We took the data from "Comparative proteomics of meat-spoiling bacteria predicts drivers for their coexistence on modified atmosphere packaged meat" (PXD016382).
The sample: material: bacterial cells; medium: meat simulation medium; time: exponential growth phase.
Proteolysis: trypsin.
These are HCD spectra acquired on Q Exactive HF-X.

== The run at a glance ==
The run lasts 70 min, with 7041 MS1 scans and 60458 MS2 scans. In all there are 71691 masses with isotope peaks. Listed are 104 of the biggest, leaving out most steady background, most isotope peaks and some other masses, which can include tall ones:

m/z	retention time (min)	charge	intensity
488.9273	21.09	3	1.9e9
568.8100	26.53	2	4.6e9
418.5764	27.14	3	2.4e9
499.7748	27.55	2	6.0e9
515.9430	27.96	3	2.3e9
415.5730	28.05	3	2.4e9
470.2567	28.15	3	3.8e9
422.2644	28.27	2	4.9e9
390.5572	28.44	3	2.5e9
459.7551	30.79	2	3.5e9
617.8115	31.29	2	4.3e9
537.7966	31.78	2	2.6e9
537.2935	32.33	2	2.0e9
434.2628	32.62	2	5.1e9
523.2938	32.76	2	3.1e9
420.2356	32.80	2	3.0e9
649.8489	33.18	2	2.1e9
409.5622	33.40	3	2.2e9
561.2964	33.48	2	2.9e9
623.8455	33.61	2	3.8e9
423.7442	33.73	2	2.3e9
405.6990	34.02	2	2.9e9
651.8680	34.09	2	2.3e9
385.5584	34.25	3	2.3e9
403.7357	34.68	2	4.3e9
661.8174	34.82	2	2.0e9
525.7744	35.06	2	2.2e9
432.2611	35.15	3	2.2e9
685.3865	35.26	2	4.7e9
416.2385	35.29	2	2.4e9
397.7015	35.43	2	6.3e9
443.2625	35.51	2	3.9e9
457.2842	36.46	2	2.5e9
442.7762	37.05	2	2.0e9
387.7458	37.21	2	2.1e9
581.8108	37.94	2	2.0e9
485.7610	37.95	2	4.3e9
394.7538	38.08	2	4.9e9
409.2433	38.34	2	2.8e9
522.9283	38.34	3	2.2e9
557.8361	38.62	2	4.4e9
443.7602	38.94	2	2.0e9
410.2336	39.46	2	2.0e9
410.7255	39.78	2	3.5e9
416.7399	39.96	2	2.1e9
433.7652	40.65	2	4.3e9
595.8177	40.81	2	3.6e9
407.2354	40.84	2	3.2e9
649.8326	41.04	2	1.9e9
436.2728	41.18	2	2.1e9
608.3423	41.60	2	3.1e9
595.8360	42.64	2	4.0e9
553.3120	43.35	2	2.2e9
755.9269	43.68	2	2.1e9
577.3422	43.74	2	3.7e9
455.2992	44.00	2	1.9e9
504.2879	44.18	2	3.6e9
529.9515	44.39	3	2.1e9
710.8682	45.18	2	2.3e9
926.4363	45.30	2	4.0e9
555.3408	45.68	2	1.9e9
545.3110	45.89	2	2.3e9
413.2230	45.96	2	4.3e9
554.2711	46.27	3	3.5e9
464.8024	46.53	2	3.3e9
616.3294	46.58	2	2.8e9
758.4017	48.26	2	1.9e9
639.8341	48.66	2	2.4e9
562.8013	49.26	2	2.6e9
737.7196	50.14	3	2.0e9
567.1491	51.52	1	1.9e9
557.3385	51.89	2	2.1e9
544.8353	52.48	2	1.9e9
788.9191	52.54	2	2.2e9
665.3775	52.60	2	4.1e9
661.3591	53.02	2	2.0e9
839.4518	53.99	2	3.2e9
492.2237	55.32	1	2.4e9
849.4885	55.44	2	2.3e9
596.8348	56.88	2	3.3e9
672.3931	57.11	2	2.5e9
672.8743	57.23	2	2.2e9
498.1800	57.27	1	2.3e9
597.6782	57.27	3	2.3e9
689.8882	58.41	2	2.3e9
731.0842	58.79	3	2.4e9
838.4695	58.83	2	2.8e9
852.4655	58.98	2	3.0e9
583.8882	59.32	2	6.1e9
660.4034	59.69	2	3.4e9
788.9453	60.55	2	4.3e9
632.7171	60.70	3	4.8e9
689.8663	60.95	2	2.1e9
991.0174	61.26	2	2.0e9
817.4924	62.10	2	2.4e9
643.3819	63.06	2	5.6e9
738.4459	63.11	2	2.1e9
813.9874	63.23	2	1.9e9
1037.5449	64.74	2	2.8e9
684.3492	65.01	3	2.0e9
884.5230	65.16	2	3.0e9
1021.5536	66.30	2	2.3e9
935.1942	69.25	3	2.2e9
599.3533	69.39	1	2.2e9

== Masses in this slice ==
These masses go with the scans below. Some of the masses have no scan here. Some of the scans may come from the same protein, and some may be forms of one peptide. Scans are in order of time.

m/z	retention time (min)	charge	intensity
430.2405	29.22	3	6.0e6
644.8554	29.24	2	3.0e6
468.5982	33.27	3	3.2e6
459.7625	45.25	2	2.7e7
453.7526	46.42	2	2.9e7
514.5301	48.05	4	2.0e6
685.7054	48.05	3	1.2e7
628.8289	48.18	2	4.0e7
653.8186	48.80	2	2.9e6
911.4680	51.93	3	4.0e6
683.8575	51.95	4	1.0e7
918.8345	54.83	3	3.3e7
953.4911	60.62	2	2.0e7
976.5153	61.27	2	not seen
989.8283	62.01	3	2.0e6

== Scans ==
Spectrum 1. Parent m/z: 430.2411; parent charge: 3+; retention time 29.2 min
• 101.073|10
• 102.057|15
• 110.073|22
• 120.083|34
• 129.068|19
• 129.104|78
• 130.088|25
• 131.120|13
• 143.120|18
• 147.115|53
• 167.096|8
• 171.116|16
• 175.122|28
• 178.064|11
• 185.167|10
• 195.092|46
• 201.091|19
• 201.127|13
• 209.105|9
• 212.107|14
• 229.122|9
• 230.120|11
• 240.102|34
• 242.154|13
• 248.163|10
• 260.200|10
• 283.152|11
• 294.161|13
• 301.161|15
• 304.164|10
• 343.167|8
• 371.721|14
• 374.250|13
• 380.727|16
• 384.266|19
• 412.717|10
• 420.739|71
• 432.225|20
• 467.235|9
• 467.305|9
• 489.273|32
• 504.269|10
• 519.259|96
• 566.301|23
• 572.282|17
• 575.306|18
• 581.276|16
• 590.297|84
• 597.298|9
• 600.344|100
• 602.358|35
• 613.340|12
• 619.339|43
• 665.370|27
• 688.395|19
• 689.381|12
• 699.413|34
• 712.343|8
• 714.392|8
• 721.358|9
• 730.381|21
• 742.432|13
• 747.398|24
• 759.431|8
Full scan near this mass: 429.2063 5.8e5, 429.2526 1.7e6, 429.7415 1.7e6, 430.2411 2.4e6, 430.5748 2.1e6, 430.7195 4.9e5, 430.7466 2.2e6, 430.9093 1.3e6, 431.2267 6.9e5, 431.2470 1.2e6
Peptide: KGVVTDVASQER
Confidence: 99%
From: Uncharacterized protein (BTBSAS_10002, A0A2X0Q685)
Assignments:
- 101.073: imm. Q
- 102.057: imm. E
- 175.122: y1
- 304.164: y2
- 384.266: b4
- 432.225: y3
- 467.305: b5-H2O
- 519.259: y4
- 572.282: y5-H2O
- 590.297: y5
- 600.344: b6
- 699.413: b7

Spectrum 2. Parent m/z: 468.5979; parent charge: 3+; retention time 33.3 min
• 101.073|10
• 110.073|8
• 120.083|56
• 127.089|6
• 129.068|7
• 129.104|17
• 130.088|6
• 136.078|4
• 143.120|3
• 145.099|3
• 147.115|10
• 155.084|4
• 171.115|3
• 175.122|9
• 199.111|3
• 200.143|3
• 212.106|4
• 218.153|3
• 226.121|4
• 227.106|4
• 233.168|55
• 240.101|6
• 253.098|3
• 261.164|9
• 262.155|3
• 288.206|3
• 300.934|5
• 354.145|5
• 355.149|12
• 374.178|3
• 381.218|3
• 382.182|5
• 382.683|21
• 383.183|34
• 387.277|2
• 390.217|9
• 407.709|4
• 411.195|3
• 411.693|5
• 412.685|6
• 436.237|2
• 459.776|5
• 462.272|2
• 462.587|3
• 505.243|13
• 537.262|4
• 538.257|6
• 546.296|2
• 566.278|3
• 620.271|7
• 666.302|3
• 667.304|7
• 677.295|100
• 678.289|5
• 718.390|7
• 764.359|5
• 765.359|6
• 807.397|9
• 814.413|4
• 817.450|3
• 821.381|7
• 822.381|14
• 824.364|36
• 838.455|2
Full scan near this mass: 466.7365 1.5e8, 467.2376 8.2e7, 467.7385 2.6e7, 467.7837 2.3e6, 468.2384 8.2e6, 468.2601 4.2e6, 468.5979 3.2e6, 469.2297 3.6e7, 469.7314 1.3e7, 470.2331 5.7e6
Peptide: KDVDKVSEDVLR via the M+1 peak
Confidence: 30%
From: Uncharacterized protein (BTBSAS_10002, A0A2X0Q685), if the peptide is right
Assignments:
- 175.122: y1
- 226.121: b2-H2O
- 227.106: b2-NH3
- 288.206: y2
- 387.277: y3
- 462.587: p-NH3(3+)
- 817.450: y7

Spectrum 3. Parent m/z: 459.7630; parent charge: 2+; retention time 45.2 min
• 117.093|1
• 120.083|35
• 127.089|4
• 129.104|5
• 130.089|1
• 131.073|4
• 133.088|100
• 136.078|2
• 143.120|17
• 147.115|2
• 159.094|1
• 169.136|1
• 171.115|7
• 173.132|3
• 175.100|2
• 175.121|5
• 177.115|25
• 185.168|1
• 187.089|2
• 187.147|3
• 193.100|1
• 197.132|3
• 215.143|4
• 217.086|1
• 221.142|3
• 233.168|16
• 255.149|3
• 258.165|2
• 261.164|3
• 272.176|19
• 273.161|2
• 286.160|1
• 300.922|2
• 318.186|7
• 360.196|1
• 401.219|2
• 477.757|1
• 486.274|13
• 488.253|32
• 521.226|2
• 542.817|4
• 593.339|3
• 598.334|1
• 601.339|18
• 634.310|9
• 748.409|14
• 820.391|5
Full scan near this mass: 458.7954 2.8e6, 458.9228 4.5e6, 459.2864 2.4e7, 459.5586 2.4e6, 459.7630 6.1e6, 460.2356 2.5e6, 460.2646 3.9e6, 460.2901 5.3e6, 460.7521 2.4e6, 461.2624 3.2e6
Peptide: GLFISEPR
Confidence: 99%
From: Peptidase U32 (yrrN, A0A1D2L7X8)
Assignments:
- 120.083: imm. F
- 143.120: a2
- 171.115: b2
- 175.121: y1
- 217.086: internal-SE
- 233.168: internal-LF-CO
- 255.149: y2-NH3
- 261.164: internal-LF
- 272.176: y2
- 318.186: b3
- 401.219: y3
- 488.253: y4
- 601.339: y5
- 748.409: y6

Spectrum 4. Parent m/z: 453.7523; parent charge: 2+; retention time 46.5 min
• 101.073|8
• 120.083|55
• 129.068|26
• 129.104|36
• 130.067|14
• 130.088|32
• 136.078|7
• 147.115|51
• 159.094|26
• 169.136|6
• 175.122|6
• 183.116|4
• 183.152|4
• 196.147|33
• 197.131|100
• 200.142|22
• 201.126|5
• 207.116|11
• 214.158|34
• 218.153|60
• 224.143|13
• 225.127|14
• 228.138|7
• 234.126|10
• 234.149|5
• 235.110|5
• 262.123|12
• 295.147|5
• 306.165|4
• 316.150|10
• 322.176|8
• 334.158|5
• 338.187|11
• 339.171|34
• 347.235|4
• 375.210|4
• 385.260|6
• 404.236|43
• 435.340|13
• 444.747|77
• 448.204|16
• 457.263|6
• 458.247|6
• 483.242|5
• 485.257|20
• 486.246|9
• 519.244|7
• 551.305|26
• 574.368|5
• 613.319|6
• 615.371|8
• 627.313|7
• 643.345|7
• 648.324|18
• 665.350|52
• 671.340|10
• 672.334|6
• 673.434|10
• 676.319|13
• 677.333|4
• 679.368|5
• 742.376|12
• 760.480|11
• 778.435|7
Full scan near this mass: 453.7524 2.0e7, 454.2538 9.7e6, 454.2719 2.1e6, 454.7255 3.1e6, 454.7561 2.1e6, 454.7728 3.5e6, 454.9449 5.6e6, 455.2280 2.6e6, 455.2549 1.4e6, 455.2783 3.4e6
Peptide: QINFWAK
Confidence: 99%
From: Peptidase U32 (yrrN, A0A1D2L7X8)
Assignments:
- 101.073: a1
- 120.083: imm. F
- 129.104: y1-H2O
- 130.088: y1-NH3
- 147.115: y1
- 159.094: imm. W
- 200.142: y2-H2O
- 201.126: y2-NH3
- 214.158: a2
- 218.153: y2
- 224.143: b2-H2O
- 225.127: b2-NH3
- 228.138: internal-IN
- 234.126: internal-NF-CO
- 262.123: internal-NF
- 306.165: internal-FW-CO
- 334.158: internal-FW
- 338.187: b3-H2O
- 339.171: b3-NH3
- 375.210: internal-INF
- 404.236: y3
- 444.747: p-H2O(2+)
- 448.204: internal-NFW
- 485.257: b4-H2O
- 486.246: b4-NH3
- 519.244: internal-NFWA
- 551.305: y4
- 648.324: y5-NH3
- 665.350: y5
- 671.340: b5-H2O
- 742.376: b6-H2O
- 778.435: y6

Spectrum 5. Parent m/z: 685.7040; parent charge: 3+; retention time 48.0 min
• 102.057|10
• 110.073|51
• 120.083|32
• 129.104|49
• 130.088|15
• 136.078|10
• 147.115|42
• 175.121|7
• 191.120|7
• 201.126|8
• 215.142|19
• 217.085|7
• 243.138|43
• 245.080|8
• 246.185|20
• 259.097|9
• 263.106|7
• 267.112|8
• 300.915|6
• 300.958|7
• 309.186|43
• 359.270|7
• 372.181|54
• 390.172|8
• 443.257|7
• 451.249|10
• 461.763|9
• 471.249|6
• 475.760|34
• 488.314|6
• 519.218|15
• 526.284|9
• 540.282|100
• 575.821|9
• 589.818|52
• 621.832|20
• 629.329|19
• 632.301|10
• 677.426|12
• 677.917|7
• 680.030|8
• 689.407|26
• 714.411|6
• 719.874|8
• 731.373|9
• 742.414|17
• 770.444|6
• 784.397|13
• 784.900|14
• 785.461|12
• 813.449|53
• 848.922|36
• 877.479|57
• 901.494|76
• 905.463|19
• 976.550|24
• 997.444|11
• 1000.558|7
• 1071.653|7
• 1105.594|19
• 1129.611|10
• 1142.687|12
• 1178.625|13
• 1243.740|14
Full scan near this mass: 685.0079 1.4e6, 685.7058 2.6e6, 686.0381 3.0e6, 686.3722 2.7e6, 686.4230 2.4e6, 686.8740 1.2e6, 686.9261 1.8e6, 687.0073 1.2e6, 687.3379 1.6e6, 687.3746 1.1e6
Peptide: RGAVGGMLAHEVPYEELVK
Confidence: 99%
From: Peptidase U32 (yrrN, A0A1D2L7X8)
Assignments:
- 102.057: imm. E
- 110.073: imm. H
- 129.104: y1-H2O
- 130.088: y1-NH3
- 136.078: imm. Y
- 147.115: y1
- 246.185: y2
- 259.097: internal-EE
- 267.112: internal-HE
- 309.186: y5(2+)
- 359.270: y3
- 390.172: internal-PYE
- 475.760: b10(2+)
- 488.314: y4
- 519.218: internal-PYEE
- 540.282: b11(2+)
- 589.818: b12(2+)
- 621.832: y10(2+)
- 629.329: b7
- 632.301: internal-PYEEL
- 680.030: p-NH3(3+)
- 719.874: b14(2+)
- 731.373: internal-PYEELV
- 742.414: b8
- 784.397: b15(2+)
- 784.900: b15(2+) iso1
- 785.461: a9
- 813.449: b9
- 848.922: b16(2+)
- 877.479: y7
- 905.463: b17(2+)
- 976.550: y8
- 1105.594: y9
- 1178.625: b12
Further peaks fit a co-eluting peptide: IEEVPDPVFAQK (2+, m/z 686.37): b2 243.138, b3 372.181, b4 471.249, y6 689.407, y8 901.494, y9 1000.558, y10 1129.611

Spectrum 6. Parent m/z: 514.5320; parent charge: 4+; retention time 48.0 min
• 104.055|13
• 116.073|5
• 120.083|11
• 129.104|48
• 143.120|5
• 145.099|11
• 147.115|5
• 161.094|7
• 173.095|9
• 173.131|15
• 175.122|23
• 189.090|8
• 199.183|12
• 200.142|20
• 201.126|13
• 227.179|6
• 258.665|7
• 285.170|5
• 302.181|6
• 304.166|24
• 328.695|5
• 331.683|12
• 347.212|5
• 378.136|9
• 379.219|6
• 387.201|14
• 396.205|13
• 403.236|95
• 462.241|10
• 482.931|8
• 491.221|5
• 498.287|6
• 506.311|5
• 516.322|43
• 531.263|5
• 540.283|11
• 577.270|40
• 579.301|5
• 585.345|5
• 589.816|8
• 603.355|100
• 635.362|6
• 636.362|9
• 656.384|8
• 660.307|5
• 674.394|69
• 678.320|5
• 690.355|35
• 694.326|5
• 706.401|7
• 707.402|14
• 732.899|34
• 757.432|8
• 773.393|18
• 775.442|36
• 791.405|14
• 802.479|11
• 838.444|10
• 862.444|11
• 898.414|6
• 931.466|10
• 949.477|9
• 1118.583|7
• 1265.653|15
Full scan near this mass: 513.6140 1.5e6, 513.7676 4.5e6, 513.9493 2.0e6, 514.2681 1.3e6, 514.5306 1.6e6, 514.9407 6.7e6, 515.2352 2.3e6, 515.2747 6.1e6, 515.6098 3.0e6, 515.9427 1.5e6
The same neutral mass as scan 5, at another charge and at about the same time. Shared peaks include that scan's b11(2+), b12(2+) and y1.
Peptide: RGAVGGMLAHEVPYEELVK
Confidence: 60%
From: Peptidase U32 (yrrN, A0A1D2L7X8), if the peptide is right
Assignments:
- 104.055: imm. M
- 129.104: y1-H2O
- 147.115: y1
- 285.170: b3
- 498.287: b6
- 540.283: b11(2+)
- 589.816: b12(2+)

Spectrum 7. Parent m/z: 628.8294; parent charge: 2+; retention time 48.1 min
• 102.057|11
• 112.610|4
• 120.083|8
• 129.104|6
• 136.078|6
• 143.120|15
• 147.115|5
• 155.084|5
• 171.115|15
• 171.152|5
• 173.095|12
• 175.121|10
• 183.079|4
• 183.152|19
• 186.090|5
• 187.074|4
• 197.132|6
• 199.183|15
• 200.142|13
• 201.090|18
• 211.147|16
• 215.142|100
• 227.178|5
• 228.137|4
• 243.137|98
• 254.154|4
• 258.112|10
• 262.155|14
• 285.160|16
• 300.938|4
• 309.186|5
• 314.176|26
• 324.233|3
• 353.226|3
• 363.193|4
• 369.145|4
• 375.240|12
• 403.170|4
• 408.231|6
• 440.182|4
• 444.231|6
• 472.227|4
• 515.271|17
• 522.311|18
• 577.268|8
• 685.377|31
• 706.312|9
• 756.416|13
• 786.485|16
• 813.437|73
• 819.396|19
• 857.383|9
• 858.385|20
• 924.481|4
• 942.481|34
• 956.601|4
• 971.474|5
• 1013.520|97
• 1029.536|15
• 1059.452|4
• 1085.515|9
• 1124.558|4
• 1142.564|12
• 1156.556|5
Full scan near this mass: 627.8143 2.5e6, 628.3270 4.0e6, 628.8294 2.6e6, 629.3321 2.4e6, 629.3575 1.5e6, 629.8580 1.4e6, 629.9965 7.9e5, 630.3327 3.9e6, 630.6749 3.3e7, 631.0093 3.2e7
Peptide: not identified

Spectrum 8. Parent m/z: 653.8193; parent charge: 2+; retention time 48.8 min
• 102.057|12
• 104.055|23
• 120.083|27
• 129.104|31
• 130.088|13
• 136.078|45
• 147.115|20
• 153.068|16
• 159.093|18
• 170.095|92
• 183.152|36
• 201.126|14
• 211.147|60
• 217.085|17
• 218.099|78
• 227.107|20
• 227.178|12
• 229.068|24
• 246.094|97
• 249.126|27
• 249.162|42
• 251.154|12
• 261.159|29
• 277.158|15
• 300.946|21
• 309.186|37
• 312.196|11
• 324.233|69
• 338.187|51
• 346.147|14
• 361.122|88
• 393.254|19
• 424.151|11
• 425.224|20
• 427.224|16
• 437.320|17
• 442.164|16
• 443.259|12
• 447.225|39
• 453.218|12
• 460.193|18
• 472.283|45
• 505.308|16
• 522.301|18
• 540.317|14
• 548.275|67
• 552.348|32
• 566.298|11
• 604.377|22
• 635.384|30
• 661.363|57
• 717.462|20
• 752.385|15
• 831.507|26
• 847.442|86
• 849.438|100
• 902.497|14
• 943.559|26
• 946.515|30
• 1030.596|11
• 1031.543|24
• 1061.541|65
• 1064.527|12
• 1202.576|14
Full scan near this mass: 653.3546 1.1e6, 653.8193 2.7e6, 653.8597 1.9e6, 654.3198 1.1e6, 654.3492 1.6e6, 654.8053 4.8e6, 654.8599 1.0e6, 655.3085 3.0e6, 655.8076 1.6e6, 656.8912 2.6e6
Peptide: NMDVWLTGENK
Confidence: 99%
From: Uncharacterized protein (BTBSAS_10002, A0A2X0Q685)
Assignments:
- 102.057: imm. E
- 104.055: imm. M
- 129.104: y1-H2O
- 130.088: y1-NH3
- 147.115: y1
- 159.093: imm. W
- 218.099: a2
- 229.068: b2-NH3
- 246.094: b2
- 261.159: y2
- 346.147: internal-MDV
- 361.122: b3
- 447.225: y4
- 460.193: b4
- 548.275: y5
- 661.363: y6
- 847.442: y7
- 946.515: y8
- 1061.541: y9

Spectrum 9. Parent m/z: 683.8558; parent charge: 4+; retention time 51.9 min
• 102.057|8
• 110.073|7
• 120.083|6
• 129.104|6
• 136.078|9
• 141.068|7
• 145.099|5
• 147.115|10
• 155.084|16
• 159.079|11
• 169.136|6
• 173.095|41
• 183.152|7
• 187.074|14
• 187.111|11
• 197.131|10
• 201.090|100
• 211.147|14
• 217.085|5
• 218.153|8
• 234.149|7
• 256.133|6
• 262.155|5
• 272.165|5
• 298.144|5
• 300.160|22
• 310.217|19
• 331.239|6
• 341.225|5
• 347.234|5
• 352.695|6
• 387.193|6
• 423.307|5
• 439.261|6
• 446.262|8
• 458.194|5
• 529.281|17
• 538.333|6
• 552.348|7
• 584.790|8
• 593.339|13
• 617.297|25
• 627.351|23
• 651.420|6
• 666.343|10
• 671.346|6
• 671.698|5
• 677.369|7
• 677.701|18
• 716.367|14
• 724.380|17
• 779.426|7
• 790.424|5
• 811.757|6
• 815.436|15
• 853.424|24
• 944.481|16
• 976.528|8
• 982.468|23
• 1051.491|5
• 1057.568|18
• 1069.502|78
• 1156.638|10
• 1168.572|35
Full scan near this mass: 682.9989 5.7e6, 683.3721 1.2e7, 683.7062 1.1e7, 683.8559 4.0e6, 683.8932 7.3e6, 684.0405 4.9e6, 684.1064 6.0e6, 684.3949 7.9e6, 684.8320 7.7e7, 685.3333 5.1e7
Peptide: GELTEQHLVEFDSQLQVLHPQER
Confidence: 90%
From: Peptidase U32 (yrrN, A0A1D2L7X8)
Assignments:
- 102.057: imm. E
- 110.073: imm. H
- 120.083: imm. F
- 159.079: a2
- 187.074: b2
- 272.165: a3
- 300.160: b3
- 529.281: y4
- 666.343: y5
- 779.426: y6
- 811.757: y20(3+)
Further peaks fit a co-eluting peptide: IPVLEVVPEESR (2+, m/z 683.89): b2 211.147, y2 262.155, b3 310.217, b5 552.348, y5 617.297, b6 651.420, y6 716.367, y7 815.436, y8 944.481, y9 1057.568, y10 1156.638

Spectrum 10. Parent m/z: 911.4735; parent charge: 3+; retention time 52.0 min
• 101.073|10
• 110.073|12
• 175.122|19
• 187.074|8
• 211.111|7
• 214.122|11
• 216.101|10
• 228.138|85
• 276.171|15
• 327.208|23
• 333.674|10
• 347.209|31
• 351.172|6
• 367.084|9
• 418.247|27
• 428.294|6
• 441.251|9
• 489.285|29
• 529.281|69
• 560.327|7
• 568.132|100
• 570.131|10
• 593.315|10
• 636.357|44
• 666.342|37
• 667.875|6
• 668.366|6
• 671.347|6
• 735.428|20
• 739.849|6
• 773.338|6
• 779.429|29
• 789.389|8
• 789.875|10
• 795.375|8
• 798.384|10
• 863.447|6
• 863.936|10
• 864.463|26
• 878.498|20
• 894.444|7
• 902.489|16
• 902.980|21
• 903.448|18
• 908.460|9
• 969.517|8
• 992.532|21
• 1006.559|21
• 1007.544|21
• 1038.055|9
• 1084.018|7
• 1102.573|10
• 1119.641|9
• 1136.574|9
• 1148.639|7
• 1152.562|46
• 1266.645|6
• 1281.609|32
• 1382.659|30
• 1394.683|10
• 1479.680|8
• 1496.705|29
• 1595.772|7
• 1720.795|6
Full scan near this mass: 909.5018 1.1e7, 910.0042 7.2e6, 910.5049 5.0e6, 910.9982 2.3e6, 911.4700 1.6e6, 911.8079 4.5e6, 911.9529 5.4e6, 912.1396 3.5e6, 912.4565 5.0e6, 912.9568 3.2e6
Same neutral mass as scan 9, at another charge and at about the same time. Shared peaks include that scan's b2, y4, y5 and y6.
Peptide: GELTEQHLVEFDSQLQVLHPQER
Confidence: 99%
From: Peptidase U32 (yrrN, A0A1D2L7X8)
Assignments:
- 101.073: imm. Q
- 110.073: imm. H
- 175.122: y1
- 187.074: b2
- 333.674: y5(2+)
- 529.281: y4
- 560.327: y9(2+)
- 666.342: y5
- 667.875: y11(2+)
- 779.429: y6
- 795.375: b7
- 798.384: b14-H2O(2+)
- 863.447: y14(2+)
- 863.936: b15(2+)
- 878.498: y7
- 908.460: b8
- 969.517: y16(2+)
- 1006.559: y8
- 1038.055: y17(2+)
- 1102.573: b19(2+)
- 1119.641: y9
- 1136.574: b10
- 1595.772: b14-H2O
Further peaks fit a co-eluting peptide: INVNTEC[+57.0215]QEVFAAATR (2+, m/z 911.96): b2 228.138, y2 276.171, b3 327.208, y3 347.209, y4 418.247, b4 441.251, y5 489.285, y6 636.357, b6 671.347, y7 735.428, y9 992.532, y10 1152.562, y11 1281.609, y12 1382.659, y13 1496.705

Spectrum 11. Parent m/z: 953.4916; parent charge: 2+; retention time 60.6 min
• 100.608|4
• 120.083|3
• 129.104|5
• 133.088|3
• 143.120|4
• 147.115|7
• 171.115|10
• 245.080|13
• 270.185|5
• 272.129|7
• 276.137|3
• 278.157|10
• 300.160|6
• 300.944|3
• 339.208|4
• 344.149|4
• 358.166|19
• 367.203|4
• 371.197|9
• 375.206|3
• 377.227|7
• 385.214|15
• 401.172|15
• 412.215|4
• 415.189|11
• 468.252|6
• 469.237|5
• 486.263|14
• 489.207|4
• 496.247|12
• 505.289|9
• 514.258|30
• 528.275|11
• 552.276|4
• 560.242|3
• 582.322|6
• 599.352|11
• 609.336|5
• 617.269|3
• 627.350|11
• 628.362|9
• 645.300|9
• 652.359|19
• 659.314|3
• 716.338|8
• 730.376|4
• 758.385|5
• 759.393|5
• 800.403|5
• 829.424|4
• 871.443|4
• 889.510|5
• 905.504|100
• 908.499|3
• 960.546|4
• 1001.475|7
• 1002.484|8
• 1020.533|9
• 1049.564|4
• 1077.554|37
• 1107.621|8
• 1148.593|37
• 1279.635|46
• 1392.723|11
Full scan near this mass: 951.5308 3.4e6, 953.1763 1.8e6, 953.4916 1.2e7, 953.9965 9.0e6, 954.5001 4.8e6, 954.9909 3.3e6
Peptide: IGVDEIMAGDPGVFQVMK
Confidence: 99%
From: Peptidase U32 (yrrN, A0A1D2L7X8)
Assignments:
- 120.083: imm. F
- 129.104: y1-H2O
- 143.120: a2
- 147.115: y1
- 171.115: b2
- 245.080: internal-DE
- 270.185: b3
- 272.129: internal-GVD
- 276.137: internal-FQ
- 278.157: y2
- 344.149: internal-VDE
- 358.166: internal-DEI
- 367.203: b4-H2O
- 375.206: internal-VFQ
- 377.227: y3
- 385.214: b4
- 401.172: internal-GVDE
- 486.263: a5
- 489.207: internal-DEIM
- 496.247: b5-H2O
- 505.289: y4
- 514.258: b5
- 599.352: a6
- 609.336: b6-H2O
- 627.350: b6
- 652.359: y5
- 758.385: b7
- 829.424: b8
- 905.504: y8
- 1001.475: b10
- 1002.484: b10 iso1
- 1020.533: y9
- 1077.554: y10
- 1148.593: y11
- 1279.635: y12
- 1392.723: y13

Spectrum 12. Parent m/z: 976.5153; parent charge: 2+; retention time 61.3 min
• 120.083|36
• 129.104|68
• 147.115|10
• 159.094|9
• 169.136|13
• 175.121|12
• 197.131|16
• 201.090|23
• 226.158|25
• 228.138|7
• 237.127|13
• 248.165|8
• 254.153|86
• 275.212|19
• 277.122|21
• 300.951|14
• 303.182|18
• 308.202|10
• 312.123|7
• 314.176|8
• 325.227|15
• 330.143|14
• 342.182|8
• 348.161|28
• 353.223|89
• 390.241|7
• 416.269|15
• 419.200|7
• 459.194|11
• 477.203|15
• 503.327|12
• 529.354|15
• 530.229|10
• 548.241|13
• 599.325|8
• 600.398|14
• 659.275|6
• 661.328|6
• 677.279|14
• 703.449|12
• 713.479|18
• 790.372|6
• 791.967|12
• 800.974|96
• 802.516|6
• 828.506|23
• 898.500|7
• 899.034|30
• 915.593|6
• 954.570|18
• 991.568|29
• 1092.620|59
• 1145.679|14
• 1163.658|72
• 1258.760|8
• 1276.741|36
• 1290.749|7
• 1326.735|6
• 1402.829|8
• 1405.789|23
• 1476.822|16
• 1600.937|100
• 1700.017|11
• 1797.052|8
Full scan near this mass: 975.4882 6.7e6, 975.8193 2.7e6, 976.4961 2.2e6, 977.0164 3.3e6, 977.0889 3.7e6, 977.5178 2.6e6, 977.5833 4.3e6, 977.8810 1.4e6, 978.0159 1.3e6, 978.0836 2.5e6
Peptide: unassigned

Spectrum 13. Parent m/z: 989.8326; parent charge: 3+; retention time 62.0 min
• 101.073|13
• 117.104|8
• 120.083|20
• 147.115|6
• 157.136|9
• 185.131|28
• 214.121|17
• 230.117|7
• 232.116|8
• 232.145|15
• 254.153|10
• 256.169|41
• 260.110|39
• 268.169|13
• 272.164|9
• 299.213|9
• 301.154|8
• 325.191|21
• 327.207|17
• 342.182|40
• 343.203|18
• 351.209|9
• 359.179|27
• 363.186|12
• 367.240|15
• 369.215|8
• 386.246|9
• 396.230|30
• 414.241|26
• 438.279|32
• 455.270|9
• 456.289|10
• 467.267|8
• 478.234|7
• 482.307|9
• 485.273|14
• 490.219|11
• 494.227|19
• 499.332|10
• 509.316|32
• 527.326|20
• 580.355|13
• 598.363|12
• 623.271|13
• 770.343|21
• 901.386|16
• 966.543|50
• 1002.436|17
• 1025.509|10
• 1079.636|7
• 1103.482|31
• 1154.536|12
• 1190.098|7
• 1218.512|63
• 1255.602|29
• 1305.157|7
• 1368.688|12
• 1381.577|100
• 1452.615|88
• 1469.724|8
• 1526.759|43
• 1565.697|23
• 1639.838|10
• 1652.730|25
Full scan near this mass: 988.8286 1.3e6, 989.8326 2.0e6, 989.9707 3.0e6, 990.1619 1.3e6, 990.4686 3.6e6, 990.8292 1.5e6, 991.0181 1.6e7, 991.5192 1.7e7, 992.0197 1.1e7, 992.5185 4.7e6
Peptide: VC[+57.0215]VMVNSLMHNQQM[+15.9949]EAIPDYLAFLK
Confidence: 50%
Could also be: VC[+57.0215]VMVNSLM[+15.9949]HNQQMEAIPDYLAFLK, probability 10%
From: Peptidase U32 (yrrN, A0A1D2L7X8), if the peptide is right
Assignments for the leading candidate:
- 101.073: imm. Q
- 120.083: imm. F
- 147.115: y1
- 232.116: a2
- 260.110: b2
- 359.179: b3
- 490.219: b4
- 966.543: y8
- 1079.636: y9
- 1154.536: b10-NH3
- 1190.098: y20(2+)
- 1305.157: y22(2+)
Further peaks fit a co-eluting peptide: LAAASLAYDTTMFEMMGR (2+, m/z 989.97): b2 185.131, y2 232.145, b3 256.169, b4 327.207, y3 363.186, b5 414.241, y4 494.227, b6 527.326, b7 598.363, y5 623.271, y6 770.343, y7 901.386, y8 1002.436, y9 1103.482, y10 1218.512, y11 1381.577, y12 1452.615, y13 1565.697, y14 1652.730

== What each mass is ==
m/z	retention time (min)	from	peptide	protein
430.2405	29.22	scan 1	KGVVTDVASQER	Uncharacterized protein (A0A2X0Q685)
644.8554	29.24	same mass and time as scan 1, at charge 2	KGVVTDVASQER	Uncharacterized protein (A0A2X0Q685)
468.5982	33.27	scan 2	KDVDKVSEDVLR via the M+1 peak (only a guess)	Uncharacterized protein (A0A2X0Q685), if the peptide is right
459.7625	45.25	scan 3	GLFISEPR	yrrN
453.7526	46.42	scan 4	QINFWAK	yrrN
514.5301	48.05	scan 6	RGAVGGMLAHEVPYEELVK (uncertain)	yrrN, if the peptide is right
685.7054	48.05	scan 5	RGAVGGMLAHEVPYEELVK	yrrN
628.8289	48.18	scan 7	no label	-
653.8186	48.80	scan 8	NMDVWLTGENK	Uncharacterized protein (A0A2X0Q685)
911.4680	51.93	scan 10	GELTEQHLVEFDSQLQVLHPQER	yrrN
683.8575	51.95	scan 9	GELTEQHLVEFDSQLQVLHPQER	yrrN
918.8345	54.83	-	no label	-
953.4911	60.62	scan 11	IGVDEIMAGDPGVFQVMK	yrrN
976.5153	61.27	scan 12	no label	-
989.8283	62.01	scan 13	VC[+57.0215]VMVNSLMHNQQM[+15.9949]EAIPDYLAFLK (uncertain)	yrrN, if the peptide is right

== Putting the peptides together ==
- Scans 1 and 8: 2 peptides of Uncharacterized protein (BTBSAS_10002, A0A2X0Q685). These scans cover residues 102-113 and 153-163 of its 204 residues. Scan 2 may belong here too.
- Scans 3, 4, 5, 9, 10 and 11: 5 peptides of Peptidase U32 (yrrN, A0A1D2L7X8). These scans cover residues 85-102, 123-148, 193-200 and 269-291 of its 306 residues. Scans 6 and 13 may belong here too.